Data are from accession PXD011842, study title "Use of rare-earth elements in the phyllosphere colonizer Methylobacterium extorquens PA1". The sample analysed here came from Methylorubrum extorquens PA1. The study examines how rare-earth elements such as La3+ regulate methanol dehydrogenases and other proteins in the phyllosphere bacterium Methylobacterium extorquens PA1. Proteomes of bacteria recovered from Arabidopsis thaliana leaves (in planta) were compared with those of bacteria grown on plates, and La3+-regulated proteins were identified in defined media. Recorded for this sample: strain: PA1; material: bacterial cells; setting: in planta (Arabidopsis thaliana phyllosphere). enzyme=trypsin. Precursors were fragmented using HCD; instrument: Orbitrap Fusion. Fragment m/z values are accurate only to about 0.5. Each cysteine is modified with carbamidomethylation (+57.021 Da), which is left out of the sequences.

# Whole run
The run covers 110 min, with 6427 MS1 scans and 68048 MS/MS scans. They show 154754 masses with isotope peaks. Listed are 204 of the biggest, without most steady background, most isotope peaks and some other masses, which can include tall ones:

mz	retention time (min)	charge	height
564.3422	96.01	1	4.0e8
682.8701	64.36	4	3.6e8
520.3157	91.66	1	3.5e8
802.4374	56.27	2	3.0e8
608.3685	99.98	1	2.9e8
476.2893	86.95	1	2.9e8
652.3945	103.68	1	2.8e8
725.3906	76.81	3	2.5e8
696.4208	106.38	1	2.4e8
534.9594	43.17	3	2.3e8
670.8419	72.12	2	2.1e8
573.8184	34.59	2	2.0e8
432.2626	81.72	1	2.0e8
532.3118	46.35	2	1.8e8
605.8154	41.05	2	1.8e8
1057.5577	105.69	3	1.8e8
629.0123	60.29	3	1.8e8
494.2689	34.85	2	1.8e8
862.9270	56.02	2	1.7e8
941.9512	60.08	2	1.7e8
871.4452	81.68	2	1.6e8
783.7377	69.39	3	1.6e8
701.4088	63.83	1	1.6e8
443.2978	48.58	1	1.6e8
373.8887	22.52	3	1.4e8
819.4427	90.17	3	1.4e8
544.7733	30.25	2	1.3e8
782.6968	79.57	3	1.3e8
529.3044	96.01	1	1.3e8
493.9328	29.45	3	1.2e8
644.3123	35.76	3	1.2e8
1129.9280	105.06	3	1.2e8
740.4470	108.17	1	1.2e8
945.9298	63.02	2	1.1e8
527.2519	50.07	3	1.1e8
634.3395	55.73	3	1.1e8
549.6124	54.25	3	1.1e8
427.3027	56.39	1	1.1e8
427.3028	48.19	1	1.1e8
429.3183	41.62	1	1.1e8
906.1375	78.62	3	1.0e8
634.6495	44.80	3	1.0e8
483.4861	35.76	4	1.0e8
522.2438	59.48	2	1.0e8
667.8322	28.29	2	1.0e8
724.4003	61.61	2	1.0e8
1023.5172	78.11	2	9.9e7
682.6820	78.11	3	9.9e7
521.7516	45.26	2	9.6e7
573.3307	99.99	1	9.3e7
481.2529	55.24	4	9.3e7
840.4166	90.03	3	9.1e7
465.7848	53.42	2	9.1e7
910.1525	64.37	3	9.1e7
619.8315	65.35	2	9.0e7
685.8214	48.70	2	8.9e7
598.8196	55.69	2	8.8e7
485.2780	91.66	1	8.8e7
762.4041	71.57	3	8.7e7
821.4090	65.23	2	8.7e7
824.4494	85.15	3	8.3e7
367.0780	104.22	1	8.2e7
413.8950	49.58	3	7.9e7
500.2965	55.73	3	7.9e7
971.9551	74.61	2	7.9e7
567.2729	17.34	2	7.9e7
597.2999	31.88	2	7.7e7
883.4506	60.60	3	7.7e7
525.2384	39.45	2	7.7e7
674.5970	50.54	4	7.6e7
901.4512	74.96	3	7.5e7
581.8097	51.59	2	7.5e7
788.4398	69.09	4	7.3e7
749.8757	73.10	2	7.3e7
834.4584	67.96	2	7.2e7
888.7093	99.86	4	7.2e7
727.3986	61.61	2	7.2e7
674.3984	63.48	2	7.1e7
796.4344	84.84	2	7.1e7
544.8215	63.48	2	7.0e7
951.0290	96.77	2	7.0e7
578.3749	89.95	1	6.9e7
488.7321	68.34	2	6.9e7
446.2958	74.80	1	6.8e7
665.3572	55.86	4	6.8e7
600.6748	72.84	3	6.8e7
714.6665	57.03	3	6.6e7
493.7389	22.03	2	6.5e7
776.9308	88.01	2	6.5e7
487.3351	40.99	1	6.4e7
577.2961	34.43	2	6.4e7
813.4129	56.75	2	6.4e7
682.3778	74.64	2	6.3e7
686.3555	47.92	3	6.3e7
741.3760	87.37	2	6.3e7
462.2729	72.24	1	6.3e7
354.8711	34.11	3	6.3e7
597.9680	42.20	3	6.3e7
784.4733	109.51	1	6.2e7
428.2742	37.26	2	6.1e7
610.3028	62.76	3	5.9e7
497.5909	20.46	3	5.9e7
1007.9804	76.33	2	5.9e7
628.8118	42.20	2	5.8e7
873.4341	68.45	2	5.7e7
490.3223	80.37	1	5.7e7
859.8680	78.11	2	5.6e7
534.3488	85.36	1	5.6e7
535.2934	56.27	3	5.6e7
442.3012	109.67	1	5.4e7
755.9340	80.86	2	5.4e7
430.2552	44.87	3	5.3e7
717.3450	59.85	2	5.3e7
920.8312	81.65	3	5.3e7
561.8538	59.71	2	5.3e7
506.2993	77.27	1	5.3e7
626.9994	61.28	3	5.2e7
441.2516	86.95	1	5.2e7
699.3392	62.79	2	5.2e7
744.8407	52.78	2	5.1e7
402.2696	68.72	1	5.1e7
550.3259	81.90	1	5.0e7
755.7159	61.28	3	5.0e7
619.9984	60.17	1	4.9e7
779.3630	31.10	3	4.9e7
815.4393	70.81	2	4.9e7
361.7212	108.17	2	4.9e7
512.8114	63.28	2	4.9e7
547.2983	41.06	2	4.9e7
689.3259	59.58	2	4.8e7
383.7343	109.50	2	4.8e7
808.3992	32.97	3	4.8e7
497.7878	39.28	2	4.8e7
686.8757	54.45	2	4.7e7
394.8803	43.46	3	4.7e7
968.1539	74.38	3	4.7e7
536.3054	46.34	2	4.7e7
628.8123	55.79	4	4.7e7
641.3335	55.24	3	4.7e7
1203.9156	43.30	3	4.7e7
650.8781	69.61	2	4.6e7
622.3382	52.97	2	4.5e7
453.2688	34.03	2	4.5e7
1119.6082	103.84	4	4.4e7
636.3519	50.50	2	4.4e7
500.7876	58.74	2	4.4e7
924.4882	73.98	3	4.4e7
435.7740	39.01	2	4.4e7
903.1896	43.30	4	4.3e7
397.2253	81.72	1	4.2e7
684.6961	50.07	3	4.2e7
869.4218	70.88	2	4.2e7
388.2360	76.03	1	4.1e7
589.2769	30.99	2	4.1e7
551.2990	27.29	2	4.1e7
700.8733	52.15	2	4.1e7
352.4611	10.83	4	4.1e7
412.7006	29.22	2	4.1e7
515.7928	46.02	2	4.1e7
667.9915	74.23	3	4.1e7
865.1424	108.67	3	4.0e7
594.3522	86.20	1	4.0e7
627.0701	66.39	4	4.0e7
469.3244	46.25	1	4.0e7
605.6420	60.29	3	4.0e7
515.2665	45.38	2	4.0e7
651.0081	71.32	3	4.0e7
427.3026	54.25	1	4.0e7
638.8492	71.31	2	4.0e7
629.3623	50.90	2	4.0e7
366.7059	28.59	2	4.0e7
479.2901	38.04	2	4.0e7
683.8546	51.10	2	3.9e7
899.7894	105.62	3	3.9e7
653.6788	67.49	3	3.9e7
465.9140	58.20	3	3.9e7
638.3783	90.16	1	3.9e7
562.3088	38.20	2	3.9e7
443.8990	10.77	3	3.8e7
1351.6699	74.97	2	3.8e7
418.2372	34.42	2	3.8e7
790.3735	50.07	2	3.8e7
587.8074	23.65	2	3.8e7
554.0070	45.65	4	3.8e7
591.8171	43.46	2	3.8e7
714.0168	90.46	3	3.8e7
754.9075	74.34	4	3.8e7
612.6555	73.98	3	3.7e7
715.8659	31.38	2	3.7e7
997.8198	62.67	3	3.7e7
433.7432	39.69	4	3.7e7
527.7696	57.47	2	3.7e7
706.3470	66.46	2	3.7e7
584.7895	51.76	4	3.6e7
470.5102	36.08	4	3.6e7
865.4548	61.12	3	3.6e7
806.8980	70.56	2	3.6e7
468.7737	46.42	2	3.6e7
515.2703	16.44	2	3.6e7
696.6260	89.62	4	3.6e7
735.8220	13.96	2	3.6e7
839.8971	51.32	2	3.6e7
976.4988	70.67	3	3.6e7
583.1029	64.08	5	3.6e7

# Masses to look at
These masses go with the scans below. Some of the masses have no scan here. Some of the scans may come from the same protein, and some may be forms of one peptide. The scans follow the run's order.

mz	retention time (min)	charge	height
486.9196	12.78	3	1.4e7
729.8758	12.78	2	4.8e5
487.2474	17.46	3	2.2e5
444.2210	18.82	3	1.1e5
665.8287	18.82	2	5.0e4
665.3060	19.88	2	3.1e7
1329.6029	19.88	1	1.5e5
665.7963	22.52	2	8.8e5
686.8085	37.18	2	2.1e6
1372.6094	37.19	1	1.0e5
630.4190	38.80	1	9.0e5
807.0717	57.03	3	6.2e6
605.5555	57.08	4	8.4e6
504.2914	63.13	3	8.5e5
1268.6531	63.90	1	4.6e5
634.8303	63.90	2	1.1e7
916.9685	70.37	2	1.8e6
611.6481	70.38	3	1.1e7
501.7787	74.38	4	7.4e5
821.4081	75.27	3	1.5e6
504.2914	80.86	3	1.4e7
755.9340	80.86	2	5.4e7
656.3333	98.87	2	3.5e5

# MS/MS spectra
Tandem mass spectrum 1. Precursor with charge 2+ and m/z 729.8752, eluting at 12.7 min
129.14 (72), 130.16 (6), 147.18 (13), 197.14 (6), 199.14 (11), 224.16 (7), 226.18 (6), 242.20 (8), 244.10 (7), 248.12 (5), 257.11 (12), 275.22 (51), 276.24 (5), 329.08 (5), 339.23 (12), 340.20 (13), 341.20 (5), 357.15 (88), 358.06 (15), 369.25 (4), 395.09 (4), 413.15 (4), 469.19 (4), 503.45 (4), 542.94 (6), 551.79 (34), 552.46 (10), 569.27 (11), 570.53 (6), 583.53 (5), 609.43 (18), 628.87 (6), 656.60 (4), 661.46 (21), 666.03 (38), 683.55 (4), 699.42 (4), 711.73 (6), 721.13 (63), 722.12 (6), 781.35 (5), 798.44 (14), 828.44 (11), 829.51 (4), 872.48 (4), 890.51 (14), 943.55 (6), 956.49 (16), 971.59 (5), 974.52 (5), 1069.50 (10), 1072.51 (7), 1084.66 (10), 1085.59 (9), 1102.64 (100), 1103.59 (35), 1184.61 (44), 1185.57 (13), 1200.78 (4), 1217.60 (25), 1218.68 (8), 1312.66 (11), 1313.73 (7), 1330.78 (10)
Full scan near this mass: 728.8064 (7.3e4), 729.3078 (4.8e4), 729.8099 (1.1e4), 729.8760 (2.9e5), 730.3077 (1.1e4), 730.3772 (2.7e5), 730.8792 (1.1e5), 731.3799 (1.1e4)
Fragment matches:
y1: 147.18
y2: 275.22
y4: 503.45
y6: 661.46
y8: 890.51
y10: 1102.64
y10 2+: 551.79
y11: 1217.60
y11 2+: 609.43
y12: 1330.78
y12 2+: 666.03
b2: 242.20
b3: 357.15
b5: 569.27
b7: 798.44
b9: 956.49
b10: 1069.50
b11: 1184.61
b12: 1312.66
y1-H2O: 129.14
y8-H2O: 872.48
y10-H2O: 1084.66
y10-H2O 2+: 542.94
b2-H2O: 224.16
b3-H2O: 339.23
b3-NH3: 340.20
b7-NH3: 781.35
precursor-H2O 2+: 721.13
b3 13C: 358.06
y10 13C: 1103.59
b11 13C: 1185.57
y11 13C: 1218.68
Top candidate: KLDPDNDGTLDKK (99%)
From: Calcium-binding protein (BK022_10105, A0A1S1P9W6, Methylorubrum extorquens)

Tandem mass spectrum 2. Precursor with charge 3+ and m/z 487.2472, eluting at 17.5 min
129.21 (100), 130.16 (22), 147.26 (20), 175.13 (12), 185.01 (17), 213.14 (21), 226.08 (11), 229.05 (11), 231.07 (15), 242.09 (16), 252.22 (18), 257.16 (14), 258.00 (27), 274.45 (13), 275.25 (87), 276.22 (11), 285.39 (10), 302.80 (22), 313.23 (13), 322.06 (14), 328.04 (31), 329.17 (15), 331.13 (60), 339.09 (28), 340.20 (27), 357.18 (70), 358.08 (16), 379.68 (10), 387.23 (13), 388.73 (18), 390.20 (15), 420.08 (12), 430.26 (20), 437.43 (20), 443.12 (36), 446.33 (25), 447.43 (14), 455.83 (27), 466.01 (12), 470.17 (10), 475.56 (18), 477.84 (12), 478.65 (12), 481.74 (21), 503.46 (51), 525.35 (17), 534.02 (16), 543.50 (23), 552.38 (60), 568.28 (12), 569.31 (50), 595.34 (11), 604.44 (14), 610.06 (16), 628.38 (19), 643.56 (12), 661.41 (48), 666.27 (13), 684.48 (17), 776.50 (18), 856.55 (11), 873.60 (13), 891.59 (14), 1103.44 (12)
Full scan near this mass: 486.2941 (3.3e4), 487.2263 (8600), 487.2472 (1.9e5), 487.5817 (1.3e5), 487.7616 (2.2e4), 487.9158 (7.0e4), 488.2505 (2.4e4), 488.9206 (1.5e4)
Relative to scan 1, this peptide measures about 0.98 Da heavier. The peaks in common include that scan's b3, b5, y1, y2, y4 and y6.
Fragment matches:
y1: 147.26
y2: 275.25
y3: 390.20
y4: 503.46
y4 2+: 252.22
y5: 604.44
y5 2+: 302.80
y6: 661.41
y6 2+: 331.13
y7: 776.50
y7 2+: 388.73
y8: 891.59
y8 2+: 446.33
y10 2+: 552.38
y11 2+: 610.06
b3: 357.18
b5: 569.31
b5 2+: 285.39
b6: 684.48
y1-H2O: 129.21
y12 2+ or b6-H2O: 666.27
b3 13C: 358.08
Top candidate: KLDPDN[Deamidated]DGTLDKK (99%)
From: Calcium-binding protein (BK022_10105, A0A1S1P9W6, Methylorubrum extorquens)

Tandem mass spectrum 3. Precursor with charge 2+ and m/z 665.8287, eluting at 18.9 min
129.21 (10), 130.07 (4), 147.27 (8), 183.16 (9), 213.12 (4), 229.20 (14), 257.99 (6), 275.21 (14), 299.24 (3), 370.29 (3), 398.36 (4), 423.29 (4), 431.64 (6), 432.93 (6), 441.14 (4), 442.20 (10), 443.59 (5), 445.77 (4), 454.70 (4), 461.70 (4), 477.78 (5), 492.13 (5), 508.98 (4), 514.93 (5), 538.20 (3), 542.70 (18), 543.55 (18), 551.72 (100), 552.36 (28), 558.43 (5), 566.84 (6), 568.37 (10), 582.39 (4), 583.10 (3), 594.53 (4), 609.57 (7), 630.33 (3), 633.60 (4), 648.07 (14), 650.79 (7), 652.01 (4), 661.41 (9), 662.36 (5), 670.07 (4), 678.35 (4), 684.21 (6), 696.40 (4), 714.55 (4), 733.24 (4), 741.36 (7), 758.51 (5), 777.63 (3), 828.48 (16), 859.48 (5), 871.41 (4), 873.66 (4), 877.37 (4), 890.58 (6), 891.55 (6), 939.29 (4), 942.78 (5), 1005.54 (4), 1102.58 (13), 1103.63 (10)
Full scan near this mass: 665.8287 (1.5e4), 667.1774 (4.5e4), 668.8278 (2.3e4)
Relative to scan 1, this peptide measures about 128.09 Da lighter. The peaks in common include scan 1's y1, y2, y6, y8, y10 and y10 2+. Moved by the same mass: scan 1's b3 to 229.20 (b2 here), b5 to 441.14 (b4 here), b9 to 828.48 (b8 here).
Fragment matches:
y1: 147.27
y2: 275.21
y6: 661.41
y8: 890.58
y9: 1005.54
y10: 1102.58
y10 2+: 551.72
b2: 229.20
b4: 441.14
b8: 828.48
y1-H2O: 129.21
y7-H2O: 758.51
b4-H2O: 423.29
b5-NH3: 538.20
y6 13C: 662.36
y10 13C: 1103.63
Top candidate: LDPDNDGTLDKK (99%)
From: Calcium-binding protein (BK022_10105, A0A1S1P9W6, Methylorubrum extorquens)

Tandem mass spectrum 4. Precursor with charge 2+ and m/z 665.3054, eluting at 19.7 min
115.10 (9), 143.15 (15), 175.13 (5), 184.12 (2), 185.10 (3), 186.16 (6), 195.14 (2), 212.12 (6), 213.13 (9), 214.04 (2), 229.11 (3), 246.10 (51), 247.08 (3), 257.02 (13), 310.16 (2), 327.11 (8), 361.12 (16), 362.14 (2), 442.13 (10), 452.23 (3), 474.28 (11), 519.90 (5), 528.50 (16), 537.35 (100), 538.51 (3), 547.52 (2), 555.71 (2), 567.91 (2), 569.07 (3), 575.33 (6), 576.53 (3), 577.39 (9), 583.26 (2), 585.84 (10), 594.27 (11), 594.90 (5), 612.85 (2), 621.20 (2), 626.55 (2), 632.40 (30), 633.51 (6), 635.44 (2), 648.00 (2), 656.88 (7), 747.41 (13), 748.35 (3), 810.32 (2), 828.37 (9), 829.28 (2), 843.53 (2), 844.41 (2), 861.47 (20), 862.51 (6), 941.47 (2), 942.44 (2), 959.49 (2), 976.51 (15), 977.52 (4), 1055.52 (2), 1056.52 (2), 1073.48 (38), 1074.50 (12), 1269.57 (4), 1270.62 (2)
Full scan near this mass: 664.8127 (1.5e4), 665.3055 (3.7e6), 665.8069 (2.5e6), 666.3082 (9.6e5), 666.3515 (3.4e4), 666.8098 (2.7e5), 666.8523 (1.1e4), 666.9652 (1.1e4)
Fragment matches:
y1: 175.13
y2: 246.10
y3: 361.12
y4: 474.28
y5: 575.33
y6: 632.40
y7: 747.41
y8: 861.47
y9: 976.51
y10: 1073.48
y10 2+: 537.35
y11 2+: 594.27
b2: 143.15
b3: 257.02
b6: 583.26
y8-NH3: 844.41
y10-H2O: 1055.52
y10-H2O 2+: 528.50
b5-NH3: 452.23
a2: 115.10
a9: 828.37
a10: 941.47
y3 13C: 362.14
y6 13C: 633.51
y7 13C: 748.35
y8 13C: 862.51
y9 13C: 977.52
y10 13C: 1074.50
Top candidate: AANPDNDGTIDAR (99%)
From: Calcium-binding protein (BK022_10105, A0A1S1P9W6, Methylorubrum extorquens)

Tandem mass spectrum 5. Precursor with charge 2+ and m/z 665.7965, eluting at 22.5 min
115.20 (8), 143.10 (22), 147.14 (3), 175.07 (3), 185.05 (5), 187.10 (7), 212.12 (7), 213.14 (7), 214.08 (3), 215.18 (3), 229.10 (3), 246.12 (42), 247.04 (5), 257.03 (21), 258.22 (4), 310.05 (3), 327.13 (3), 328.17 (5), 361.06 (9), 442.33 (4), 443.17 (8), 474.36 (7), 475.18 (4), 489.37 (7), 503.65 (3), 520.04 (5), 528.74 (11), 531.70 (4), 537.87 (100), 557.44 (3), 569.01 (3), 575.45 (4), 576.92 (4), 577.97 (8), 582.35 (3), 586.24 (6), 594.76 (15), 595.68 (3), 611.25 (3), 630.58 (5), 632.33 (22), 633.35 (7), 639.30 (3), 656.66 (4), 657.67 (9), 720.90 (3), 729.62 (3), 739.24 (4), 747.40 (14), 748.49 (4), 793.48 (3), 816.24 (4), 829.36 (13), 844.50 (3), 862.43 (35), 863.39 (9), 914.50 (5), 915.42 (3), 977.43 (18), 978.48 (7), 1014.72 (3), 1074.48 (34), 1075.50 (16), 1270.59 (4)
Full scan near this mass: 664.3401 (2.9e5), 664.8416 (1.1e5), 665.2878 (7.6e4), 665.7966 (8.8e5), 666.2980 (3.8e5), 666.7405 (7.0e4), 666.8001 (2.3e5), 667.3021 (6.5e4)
Against scan 4, this peptide measures about 0.98 Da heavier. Recurring here: that scan's y1, y2, y3, y4, y5, y6, y7 and y11 2+.
Fragment matches:
y1: 175.07
y2: 246.12
y3: 361.06
y4: 474.36
y5: 575.45
y6: 632.33
y7: 747.40
y8: 862.43
y9: 977.43
y9 2+: 489.37
y10: 1074.48
y10 2+: 537.87
y11 2+: 594.76
b2: 143.10
b3: 257.03
y10-H2O 2+: 528.74
b8-NH3: 739.24
a2: 115.20
a9: 829.36
precursor-NH3 2+: 657.67
y6 13C: 633.35
y7 13C: 748.49
y8 13C: 863.39
y9 13C: 978.48
y10 13C: 1075.50
Top candidate: AANPDN[Deamidated]DGTIDAR (99%)
From: Calcium-binding protein (BK022_10105, A0A1S1P9W6, Methylorubrum extorquens)

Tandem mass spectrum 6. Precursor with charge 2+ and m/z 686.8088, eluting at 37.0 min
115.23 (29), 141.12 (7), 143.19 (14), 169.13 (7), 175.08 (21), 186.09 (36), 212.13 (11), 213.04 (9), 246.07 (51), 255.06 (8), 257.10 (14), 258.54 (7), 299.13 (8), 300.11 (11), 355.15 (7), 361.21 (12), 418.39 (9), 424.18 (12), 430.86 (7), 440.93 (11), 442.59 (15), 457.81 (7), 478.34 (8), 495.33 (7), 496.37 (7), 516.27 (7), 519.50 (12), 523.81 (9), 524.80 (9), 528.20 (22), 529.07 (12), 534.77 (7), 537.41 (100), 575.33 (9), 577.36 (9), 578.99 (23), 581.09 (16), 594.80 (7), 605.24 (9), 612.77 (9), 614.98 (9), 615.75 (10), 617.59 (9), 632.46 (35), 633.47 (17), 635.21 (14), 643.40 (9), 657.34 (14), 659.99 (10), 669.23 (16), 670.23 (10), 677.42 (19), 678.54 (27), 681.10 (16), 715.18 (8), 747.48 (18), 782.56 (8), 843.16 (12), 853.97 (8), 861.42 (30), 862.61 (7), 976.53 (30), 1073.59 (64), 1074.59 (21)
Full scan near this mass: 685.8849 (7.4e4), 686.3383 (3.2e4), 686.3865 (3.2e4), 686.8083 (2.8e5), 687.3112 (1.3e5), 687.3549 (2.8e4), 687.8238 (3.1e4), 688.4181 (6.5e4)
Against scan 4, the neutral mass is about 43.01 Da heavier. Recurring here: that scan's y3, y5, y6, y7, y8, y9, y10 and y10 2+. Shifted by that mass: that scan's b2 to 186.09, b3 to 300.11.
Fragment matches:
y1: 175.08
y2: 246.07
y3: 361.21
y5: 575.33
y6: 632.46
y7: 747.48
y8: 861.42
y9: 976.53
y10: 1073.59
y10 2+: 537.41
b1: 115.23
b2: 186.09
b3: 300.11
b2-NH3: 169.13
b5-NH3: 495.33
y6 13C: 633.47
y8 13C: 862.61
y10 13C: 1074.59
Top candidate: [Carbamyl]-AANPDNDGTIDAR (85%)
From: Calcium-binding protein (BK022_10105, A0A1S1P9W6, Methylorubrum extorquens)

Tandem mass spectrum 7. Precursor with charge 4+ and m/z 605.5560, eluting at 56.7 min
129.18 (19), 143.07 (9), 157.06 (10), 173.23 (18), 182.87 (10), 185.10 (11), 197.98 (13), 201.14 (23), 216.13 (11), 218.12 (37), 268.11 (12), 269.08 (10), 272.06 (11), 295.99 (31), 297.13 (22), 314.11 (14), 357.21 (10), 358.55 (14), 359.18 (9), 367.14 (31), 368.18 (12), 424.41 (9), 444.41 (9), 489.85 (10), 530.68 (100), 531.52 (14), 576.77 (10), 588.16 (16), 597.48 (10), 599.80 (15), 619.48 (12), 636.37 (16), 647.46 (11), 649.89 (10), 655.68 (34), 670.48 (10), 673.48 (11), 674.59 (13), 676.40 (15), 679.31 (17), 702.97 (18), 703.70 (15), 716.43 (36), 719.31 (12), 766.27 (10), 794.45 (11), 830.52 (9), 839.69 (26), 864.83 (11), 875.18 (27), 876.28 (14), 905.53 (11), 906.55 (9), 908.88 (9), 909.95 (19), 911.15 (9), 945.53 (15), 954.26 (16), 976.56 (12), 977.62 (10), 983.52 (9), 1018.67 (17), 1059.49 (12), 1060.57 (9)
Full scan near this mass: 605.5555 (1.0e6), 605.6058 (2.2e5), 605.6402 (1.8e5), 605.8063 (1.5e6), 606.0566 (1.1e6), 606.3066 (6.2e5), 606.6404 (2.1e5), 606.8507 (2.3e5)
Fragment matches:
y2: 218.12
y7: 719.31
y10: 1059.49
y10 2+: 530.68
y14 2+: 766.27
y15 2+: 839.69
y16 2+: 875.18
y18 2+: 954.26
y19 3+: 655.68
b3: 314.11
b3-H2O: 295.99
b4-H2O: 367.14
b2 or y2-NH3: 201.14
y10 13C: 1060.57
Top candidate: EALAAGSAAFDKLDPDKDGTLDAK (99%)
From: Calcium-binding protein (BK022_10105, A0A1S1P9W6, Methylorubrum extorquens)

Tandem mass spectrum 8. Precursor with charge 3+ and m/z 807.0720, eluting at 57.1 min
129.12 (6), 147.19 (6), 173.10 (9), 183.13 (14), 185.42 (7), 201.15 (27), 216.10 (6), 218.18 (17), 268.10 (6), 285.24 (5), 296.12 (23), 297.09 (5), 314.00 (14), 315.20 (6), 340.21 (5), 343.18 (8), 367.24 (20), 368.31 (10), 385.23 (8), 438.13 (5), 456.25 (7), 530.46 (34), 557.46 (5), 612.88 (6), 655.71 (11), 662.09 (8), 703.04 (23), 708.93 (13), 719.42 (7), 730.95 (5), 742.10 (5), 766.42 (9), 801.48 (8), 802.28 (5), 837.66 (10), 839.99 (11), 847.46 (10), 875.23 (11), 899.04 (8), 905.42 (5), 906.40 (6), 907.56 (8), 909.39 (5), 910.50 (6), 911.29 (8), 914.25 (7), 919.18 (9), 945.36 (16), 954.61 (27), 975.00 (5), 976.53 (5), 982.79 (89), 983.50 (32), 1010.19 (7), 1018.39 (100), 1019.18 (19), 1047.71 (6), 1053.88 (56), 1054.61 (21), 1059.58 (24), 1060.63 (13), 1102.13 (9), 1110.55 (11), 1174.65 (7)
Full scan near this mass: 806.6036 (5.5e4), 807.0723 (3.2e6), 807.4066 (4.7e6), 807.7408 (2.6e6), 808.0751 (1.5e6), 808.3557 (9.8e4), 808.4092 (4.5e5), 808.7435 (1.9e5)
Same neutral mass as scan 7, in a different charge state and at about the same time. Shared peaks include scan 7's y2, y7, y10, y10 2+, y16 2+ and y19 3+.
Fragment matches:
y1: 147.19
y2: 218.18
y7: 719.42
y8: 847.46
y10: 1059.58
y10 2+: 530.46
y11: 1174.65
y16 2+: 875.23
y17 2+: 910.50
y19 2+: 982.79
y19 3+: 655.71
y20 2+: 1018.39
y21 2+: 1053.88
y21 3+: 703.04
y22 2+: 1110.55
b2: 201.15
b4: 385.23
b5: 456.25
y1-H2O: 129.12
b2-H2O: 183.13
b3-H2O: 296.12
b4-H2O: 367.24
a2: 173.10
a11: 976.53
y10 13C: 1060.63
Top candidate: EALAAGSAAFDKLDPDKDGTLDAK (99%)
From: Calcium-binding protein (BK022_10105, A0A1S1P9W6, Methylorubrum extorquens)

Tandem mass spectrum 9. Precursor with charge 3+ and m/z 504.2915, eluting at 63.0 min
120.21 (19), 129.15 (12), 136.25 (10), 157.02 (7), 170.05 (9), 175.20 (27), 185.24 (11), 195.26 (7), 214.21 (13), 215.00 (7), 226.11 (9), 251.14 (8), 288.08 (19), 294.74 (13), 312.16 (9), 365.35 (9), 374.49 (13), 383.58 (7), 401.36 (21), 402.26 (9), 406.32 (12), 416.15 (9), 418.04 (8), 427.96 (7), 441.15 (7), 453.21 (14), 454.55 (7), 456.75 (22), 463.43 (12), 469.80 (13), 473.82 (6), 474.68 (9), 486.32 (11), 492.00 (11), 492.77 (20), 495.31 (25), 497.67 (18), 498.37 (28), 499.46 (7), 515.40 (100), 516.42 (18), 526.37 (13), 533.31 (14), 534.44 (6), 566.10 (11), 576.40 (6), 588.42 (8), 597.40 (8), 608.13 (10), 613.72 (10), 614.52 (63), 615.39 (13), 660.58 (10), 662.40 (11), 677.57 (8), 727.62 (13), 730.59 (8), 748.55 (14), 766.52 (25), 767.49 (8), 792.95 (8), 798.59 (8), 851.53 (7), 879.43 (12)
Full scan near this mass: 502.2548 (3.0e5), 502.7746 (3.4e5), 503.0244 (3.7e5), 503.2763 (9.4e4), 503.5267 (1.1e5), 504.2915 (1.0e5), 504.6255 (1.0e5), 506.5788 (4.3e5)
Fragment matches:
y1: 175.20
y3: 401.36
y4: 515.40
y5: 614.52
y6: 727.62
y7: 798.59
y5-NH3: 597.40
y4 13C: 516.42
y5 13C: 615.39
Top candidate: ELASPAGSALVNLIR (99%)
From: Calcium-binding protein (BK022_10105, A0A1S1P9W6, Methylorubrum extorquens)

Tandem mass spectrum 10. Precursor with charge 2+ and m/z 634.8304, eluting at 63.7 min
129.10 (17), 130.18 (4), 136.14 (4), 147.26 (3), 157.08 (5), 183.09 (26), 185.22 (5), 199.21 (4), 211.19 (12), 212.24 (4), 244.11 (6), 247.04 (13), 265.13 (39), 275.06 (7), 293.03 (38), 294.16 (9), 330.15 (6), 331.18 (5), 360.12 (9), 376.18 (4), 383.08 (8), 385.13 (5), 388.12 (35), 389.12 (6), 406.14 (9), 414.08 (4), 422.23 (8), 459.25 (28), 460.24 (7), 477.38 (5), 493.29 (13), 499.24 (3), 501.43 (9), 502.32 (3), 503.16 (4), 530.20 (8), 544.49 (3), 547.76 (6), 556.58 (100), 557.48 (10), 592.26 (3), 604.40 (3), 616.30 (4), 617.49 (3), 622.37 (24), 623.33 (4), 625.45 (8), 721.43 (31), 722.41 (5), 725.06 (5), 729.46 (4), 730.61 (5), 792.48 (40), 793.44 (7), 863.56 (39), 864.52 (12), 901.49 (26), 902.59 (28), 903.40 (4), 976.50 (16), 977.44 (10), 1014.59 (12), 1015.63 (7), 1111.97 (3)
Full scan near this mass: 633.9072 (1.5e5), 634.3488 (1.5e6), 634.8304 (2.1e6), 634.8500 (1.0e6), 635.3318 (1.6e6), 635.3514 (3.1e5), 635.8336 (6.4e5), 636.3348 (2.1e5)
Fragment matches:
y1: 147.26
y3: 422.23
y4: 493.29
y5: 622.37
y6: 721.43
y7: 792.48
y8: 863.56
y9: 976.50
b2: 293.03
b3: 406.14
b4: 477.38
y1-H2O: 129.10
y5-H2O: 604.40
b2-H2O: 275.06
b3-H2O: 388.12
b4-H2O: 459.25
b5-H2O: 530.20
a2: 265.13
immonium Y: 136.14
b3-H2O 13C: 389.12
b4-H2O 13C: 460.24
y5 13C: 623.33
y6 13C: 722.41
y7 13C: 793.44
y8 13C: 864.52
y9 13C: 977.44
Top candidate: EYLAAVEAQFK (99%)
From: Calcium-binding protein (BK022_10105, A0A1S1P9W6, Methylorubrum extorquens)

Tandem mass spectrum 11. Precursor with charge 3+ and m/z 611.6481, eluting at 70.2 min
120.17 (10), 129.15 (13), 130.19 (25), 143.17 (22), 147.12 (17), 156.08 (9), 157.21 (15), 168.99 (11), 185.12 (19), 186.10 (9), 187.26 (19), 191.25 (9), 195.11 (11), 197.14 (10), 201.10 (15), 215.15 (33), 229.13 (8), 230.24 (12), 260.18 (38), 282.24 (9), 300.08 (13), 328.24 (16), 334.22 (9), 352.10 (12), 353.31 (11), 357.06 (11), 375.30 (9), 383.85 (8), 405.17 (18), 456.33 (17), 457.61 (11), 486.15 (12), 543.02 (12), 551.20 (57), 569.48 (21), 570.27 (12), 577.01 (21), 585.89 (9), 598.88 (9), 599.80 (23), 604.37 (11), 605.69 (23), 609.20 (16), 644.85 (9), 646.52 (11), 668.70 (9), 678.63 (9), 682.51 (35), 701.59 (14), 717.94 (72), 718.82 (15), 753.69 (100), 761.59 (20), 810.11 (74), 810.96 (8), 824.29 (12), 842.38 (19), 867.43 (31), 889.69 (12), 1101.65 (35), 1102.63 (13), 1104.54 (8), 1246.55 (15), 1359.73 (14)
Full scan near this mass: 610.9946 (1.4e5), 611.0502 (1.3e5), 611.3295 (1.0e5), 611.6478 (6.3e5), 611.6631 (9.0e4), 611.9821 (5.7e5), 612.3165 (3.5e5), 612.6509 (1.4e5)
Fragment matches:
y1: 147.12
y2: 260.18
y3: 375.30
y6: 646.52
y7: 761.59
y10: 1101.65
y10 2+: 551.20
y12 2+: 682.51
y13 2+: 717.94
y14 2+: 753.69
y15 2+: 810.11
y16 2+: 867.43
b2: 215.15
b3: 328.24
y1-H2O: 129.15
b2-H2O: 197.14
precursor-H2O 3+: 605.69
immonium F: 120.17
y10 13C: 1102.63
Top candidate: VDIAAFDPDKDGTIDLK (99%)
From: Calcium-binding protein (BK022_10105, A0A1S1P9W6, Methylorubrum extorquens)

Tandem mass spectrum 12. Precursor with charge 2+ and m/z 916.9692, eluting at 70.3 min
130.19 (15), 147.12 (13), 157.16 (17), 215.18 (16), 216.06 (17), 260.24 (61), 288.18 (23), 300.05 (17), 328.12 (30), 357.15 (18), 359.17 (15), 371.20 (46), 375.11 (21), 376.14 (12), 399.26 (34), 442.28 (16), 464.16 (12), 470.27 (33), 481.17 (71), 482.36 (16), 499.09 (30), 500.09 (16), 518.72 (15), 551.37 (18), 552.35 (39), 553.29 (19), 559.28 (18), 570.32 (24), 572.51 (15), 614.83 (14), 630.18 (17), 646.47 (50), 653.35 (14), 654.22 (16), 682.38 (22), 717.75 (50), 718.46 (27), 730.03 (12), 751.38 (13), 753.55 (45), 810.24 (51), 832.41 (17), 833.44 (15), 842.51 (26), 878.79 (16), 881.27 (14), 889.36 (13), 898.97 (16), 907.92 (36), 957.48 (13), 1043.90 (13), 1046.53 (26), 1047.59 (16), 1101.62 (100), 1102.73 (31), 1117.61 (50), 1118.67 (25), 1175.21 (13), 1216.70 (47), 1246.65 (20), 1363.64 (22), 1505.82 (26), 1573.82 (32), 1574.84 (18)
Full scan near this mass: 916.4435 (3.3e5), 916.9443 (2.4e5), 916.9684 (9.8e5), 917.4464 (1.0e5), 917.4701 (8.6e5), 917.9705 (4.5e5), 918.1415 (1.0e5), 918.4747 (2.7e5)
The same neutral mass as scan 11, in a different charge state and at about the same time. Shared peaks include scan 11's y2, y6, y10, y10 2+, y12 2+, y13 2+, y14 2+ and y15 2+.
Fragment matches:
y1: 147.12
y2: 260.24
y6: 646.47
y10: 1101.62
y10 2+: 551.37
y11: 1216.70
y12: 1363.64
y12 2+: 682.38
y13 2+: 717.75
y14: 1505.82
y14 2+: 753.55
y15 2+: 810.24
b2: 215.18
b3: 328.12
b4: 399.26
b5: 470.27
b14 2+: 730.03
b15: 1573.82
y1-NH3: 130.19
a5: 442.28
precursor-H2O 2+: 907.92
y10 13C: 1102.73
b15 13C: 1574.84
Top candidate: VDIAAFDPDKDGTIDLK (99%)
From: Calcium-binding protein (BK022_10105, A0A1S1P9W6, Methylorubrum extorquens)

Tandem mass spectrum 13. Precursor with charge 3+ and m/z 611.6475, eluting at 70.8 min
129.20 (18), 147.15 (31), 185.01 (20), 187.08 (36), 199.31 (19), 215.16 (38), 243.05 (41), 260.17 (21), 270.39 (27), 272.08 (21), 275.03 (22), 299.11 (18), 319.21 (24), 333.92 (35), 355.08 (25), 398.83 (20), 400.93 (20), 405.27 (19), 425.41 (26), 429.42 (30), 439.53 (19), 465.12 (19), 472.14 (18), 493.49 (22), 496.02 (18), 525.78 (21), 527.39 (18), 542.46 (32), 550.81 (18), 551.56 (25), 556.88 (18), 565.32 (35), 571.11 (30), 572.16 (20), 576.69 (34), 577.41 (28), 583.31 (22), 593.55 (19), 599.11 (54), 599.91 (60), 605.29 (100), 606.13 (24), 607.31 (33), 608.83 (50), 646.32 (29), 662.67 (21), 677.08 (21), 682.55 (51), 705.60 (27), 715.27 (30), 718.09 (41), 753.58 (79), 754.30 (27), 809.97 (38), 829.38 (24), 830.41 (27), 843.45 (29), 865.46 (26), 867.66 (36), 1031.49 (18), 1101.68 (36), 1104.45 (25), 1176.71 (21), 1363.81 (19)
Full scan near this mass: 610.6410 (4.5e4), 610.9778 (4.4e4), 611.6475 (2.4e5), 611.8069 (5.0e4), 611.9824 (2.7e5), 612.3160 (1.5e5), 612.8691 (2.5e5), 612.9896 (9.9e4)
Same precursor as scan 11. Shared peaks include scan 11's y6, y10, y10 2+, y12 2+, y13 2+, y14 2+, y15 2+ and y16 2+.
Fragment matches:
y1: 147.15
y2: 260.17
y6: 646.32
y10: 1101.68
y10 2+: 551.56
y11 2+: 608.83
y12: 1363.81
y12 2+: 682.55
y13 2+: 718.09
y14 2+: 753.58
y15 2+: 809.97
y16 2+: 867.66
b2: 215.16
b8: 829.38
y1-H2O: 129.20
a2: 187.08
Top candidate: VDIAAFDPDKDGTIDLK (99%)
From: Calcium-binding protein (BK022_10105, A0A1S1P9W6, Methylorubrum extorquens)

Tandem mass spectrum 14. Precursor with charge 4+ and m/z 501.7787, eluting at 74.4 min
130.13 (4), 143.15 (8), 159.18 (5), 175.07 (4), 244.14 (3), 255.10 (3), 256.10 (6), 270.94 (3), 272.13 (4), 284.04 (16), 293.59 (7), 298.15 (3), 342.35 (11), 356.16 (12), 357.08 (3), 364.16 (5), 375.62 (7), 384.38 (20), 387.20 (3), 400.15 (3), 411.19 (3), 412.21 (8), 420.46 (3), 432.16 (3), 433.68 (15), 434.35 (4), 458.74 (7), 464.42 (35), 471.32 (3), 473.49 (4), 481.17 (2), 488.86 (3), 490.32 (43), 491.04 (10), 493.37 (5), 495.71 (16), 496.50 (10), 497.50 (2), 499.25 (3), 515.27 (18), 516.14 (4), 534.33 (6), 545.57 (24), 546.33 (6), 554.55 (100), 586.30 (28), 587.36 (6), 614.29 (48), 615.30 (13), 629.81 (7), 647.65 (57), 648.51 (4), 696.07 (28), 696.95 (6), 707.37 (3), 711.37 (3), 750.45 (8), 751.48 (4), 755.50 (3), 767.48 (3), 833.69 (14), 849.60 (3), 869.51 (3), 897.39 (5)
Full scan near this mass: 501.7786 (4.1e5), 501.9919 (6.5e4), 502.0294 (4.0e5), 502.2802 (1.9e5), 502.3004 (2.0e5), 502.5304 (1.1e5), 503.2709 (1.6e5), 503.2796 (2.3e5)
Fragment matches:
y1: 175.07
y6: 767.48
y6 2+: 384.38
y7 2+: 433.68
y8 2+: 490.32
y9 2+: 554.55
y10 2+: 647.65
y11 2+: 696.07
y11 3+: 464.42
b4: 515.27
b5: 614.29
b6: 711.37
b6 2+: 356.16
b7: 897.39
y6-NH3: 750.45
y9-H2O 2+: 545.57
a2: 244.14
a5: 586.30
immonium W: 159.18
b4 13C: 516.14
b5 13C: 615.30
y6-NH3 13C: 751.48
Top candidate: DRWGVPWQIVPERLPR (99%)
From: VOC family protein (KEC54_27120, A0AAX3WEK6, Methylorubrum extorquens)

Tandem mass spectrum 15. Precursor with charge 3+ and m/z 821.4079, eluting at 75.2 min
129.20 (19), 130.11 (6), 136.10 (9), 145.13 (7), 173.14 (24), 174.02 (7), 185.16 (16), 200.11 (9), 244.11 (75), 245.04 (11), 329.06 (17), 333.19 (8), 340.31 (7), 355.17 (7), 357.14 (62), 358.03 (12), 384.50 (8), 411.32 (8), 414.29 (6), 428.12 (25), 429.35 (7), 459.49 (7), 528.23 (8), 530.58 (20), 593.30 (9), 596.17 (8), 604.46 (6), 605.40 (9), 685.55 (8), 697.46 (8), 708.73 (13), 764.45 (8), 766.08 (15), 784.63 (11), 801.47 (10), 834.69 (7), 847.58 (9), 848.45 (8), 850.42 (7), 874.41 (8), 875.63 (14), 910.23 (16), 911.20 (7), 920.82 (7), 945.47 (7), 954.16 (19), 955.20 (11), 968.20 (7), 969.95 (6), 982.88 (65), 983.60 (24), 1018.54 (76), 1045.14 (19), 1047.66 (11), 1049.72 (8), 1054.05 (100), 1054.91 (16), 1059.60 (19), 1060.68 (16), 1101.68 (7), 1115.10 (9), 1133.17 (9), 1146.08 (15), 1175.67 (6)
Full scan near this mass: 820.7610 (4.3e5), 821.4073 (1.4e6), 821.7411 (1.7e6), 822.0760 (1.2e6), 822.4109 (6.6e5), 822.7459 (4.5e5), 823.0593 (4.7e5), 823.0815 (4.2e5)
Against scan 7, this peptide measures about 43.01 Da heavier. Recurring here: scan 7's y10, y10 2+, y14 2+ and y18 2+. Shifted by that mass: scan 7's b3 to 357.14.
Fragment matches:
y3: 333.19
y6: 604.46
y8: 847.58
y10: 1059.60
y10 2+: 530.58
y13 2+: 708.73
y14 2+: 766.08
y18 2+: 954.16
y19 2+: 982.88
b1: 173.14
b2: 244.11
b3: 357.14
b4: 428.12
b11: 1047.66
b12: 1175.67
y1-H2O: 129.20
y2-H2O: 200.11
a1: 145.13
a6: 528.23
b3 13C: 358.03
y10 13C: 1060.68
Top candidate: [Carbamyl]-EALAAGSAAFDKLDPDKDGTLDAK (90%)
From: Calcium-binding protein (BK022_10105, A0A1S1P9W6, Methylorubrum extorquens)

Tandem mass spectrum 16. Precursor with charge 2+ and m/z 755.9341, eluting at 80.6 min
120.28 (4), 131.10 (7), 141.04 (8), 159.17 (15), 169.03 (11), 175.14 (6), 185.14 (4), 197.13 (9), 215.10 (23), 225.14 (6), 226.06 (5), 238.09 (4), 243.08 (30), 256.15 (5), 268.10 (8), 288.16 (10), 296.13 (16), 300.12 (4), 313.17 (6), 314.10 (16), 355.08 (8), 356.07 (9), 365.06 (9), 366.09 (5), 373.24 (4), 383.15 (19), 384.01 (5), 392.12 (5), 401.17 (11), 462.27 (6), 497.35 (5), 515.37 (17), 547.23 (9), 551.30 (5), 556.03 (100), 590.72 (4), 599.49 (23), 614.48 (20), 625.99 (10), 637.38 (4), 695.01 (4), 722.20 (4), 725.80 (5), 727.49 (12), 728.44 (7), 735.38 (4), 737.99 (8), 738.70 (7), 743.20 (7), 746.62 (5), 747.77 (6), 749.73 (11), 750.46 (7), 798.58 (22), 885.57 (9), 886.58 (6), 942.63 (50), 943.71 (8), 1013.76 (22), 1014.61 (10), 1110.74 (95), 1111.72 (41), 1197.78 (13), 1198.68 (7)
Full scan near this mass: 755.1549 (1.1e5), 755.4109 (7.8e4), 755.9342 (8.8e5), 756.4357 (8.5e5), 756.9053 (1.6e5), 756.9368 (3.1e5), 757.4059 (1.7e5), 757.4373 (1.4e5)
The same neutral mass as scan 9, at another charge, but 18 min later. Shared peaks include scan 9's y1, y4, y5, y6 and y7.
Fragment matches:
y1: 175.14
y2: 288.16
y4: 515.37
y5: 614.48
y6: 727.49
y7: 798.58
y8: 885.57
y9: 942.63
y10: 1013.76
y11: 1110.74
y11 2+: 556.03
y12: 1197.78
y12 2+: 599.49
b2: 243.08
b3: 314.10
b4: 401.17
y4-H2O: 497.35
b2-H2O: 225.14
b3-H2O: 296.13
b4-H2O: 383.15
b6-H2O: 551.30
a2: 215.10
a4: 373.24
b4-H2O 13C: 384.01
y6 13C: 728.44
y9 13C: 943.71
y10 13C: 1014.61
y11 13C: 1111.72
y12 13C: 1198.68
Top candidate: ELASPAGSALVNLIR (99%)
From: Calcium-binding protein (BK022_10105, A0A1S1P9W6, Methylorubrum extorquens)

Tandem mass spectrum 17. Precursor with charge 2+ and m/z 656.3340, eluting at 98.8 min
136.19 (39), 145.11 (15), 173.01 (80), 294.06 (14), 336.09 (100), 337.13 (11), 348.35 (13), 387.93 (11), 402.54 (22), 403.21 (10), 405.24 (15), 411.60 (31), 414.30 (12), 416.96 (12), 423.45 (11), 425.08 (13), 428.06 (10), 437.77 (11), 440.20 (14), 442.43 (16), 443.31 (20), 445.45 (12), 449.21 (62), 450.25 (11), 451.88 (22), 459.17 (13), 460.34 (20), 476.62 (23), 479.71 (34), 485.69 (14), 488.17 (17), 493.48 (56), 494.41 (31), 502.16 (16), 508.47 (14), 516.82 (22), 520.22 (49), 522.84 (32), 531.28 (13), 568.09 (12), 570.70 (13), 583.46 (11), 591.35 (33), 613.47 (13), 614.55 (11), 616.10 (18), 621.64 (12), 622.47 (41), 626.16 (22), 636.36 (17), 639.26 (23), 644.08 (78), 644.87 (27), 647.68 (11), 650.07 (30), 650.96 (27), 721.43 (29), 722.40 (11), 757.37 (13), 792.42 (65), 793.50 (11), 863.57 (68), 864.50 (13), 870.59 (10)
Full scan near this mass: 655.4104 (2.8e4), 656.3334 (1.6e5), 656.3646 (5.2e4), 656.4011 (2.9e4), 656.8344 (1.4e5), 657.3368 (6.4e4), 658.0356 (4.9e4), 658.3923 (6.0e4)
Relative to scan 10, this peptide measures about 43.01 Da heavier. Recurring here: that scan's y4, y5, y6, y7 and y8. Moved by the same mass: that scan's b2 to 336.09, b3 to 449.21, b4 to 520.22.
Fragment matches:
y2: 294.06
y4: 493.48
y5: 622.47
y6: 721.43
y7: 792.42
y8: 863.57
b1: 173.01
b2: 336.09
b3: 449.21
b4: 520.22
b5: 591.35
y3-NH3: 405.24
b4-H2O: 502.16
a1: 145.11
precursor-H2O 2+: 647.68
immonium Y: 136.19
b3 13C: 450.25
y6 13C: 722.40
y7 13C: 793.50
y8 13C: 864.50
Top candidate: [Carbamyl]-EYLAAVEAQFK (90%)
From: Calcium-binding protein (BK022_10105, A0A1S1P9W6, Methylorubrum extorquens)

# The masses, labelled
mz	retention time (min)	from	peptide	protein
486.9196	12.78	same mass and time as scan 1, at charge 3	KLDPDNDGTLDKK	Calcium-binding protein (A0A1S1P9W6)
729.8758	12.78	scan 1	KLDPDNDGTLDKK	Calcium-binding protein (A0A1S1P9W6)
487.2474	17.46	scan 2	KLDPDN[Deamidated]DGTLDKK	Calcium-binding protein (A0A1S1P9W6)
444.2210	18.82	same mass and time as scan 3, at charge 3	LDPDNDGTLDKK	Calcium-binding protein (A0A1S1P9W6)
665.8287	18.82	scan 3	LDPDNDGTLDKK	Calcium-binding protein (A0A1S1P9W6)
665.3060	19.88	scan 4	AANPDNDGTIDAR	Calcium-binding protein (A0A1S1P9W6)
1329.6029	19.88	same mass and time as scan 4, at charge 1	AANPDNDGTIDAR	Calcium-binding protein (A0A1S1P9W6)
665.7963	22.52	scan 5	AANPDN[Deamidated]DGTIDAR	Calcium-binding protein (A0A1S1P9W6)
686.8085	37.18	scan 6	[Carbamyl]-AANPDNDGTIDAR	Calcium-binding protein (A0A1S1P9W6)
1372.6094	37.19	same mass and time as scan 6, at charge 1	[Carbamyl]-AANPDNDGTIDAR	Calcium-binding protein (A0A1S1P9W6)
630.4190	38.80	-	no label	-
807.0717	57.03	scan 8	EALAAGSAAFDKLDPDKDGTLDAK	Calcium-binding protein (A0A1S1P9W6)
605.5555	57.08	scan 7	EALAAGSAAFDKLDPDKDGTLDAK	Calcium-binding protein (A0A1S1P9W6)
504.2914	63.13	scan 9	ELASPAGSALVNLIR	Calcium-binding protein (A0A1S1P9W6)
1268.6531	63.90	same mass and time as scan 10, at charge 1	EYLAAVEAQFK	Calcium-binding protein (A0A1S1P9W6)
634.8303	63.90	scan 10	EYLAAVEAQFK	Calcium-binding protein (A0A1S1P9W6)
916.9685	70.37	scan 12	VDIAAFDPDKDGTIDLK	Calcium-binding protein (A0A1S1P9W6)
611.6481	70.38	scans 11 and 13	VDIAAFDPDKDGTIDLK	Calcium-binding protein (A0A1S1P9W6)
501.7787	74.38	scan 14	DRWGVPWQIVPERLPR	VOC family protein (A0AAX3WEK6)
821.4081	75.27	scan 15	[Carbamyl]-EALAAGSAAFDKLDPDKDGTLDAK	Calcium-binding protein (A0A1S1P9W6)
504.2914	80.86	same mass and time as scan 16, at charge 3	ELASPAGSALVNLIR	Calcium-binding protein (A0A1S1P9W6)
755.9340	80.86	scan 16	ELASPAGSALVNLIR	Calcium-binding protein (A0A1S1P9W6)
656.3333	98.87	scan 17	[Carbamyl]-EYLAAVEAQFK	Calcium-binding protein (A0A1S1P9W6)

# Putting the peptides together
- Scans 1, 2, 3, 4, 5, 6, 7, 8, 9, 10, 11, 12, 13, 15, 16 and 17: 7 peptides of Calcium-binding protein (BK022_10105, A0A1S1P9W6, Methylorubrum extorquens). These scans cover residues 29-69 and 82-133 of its 133 residues.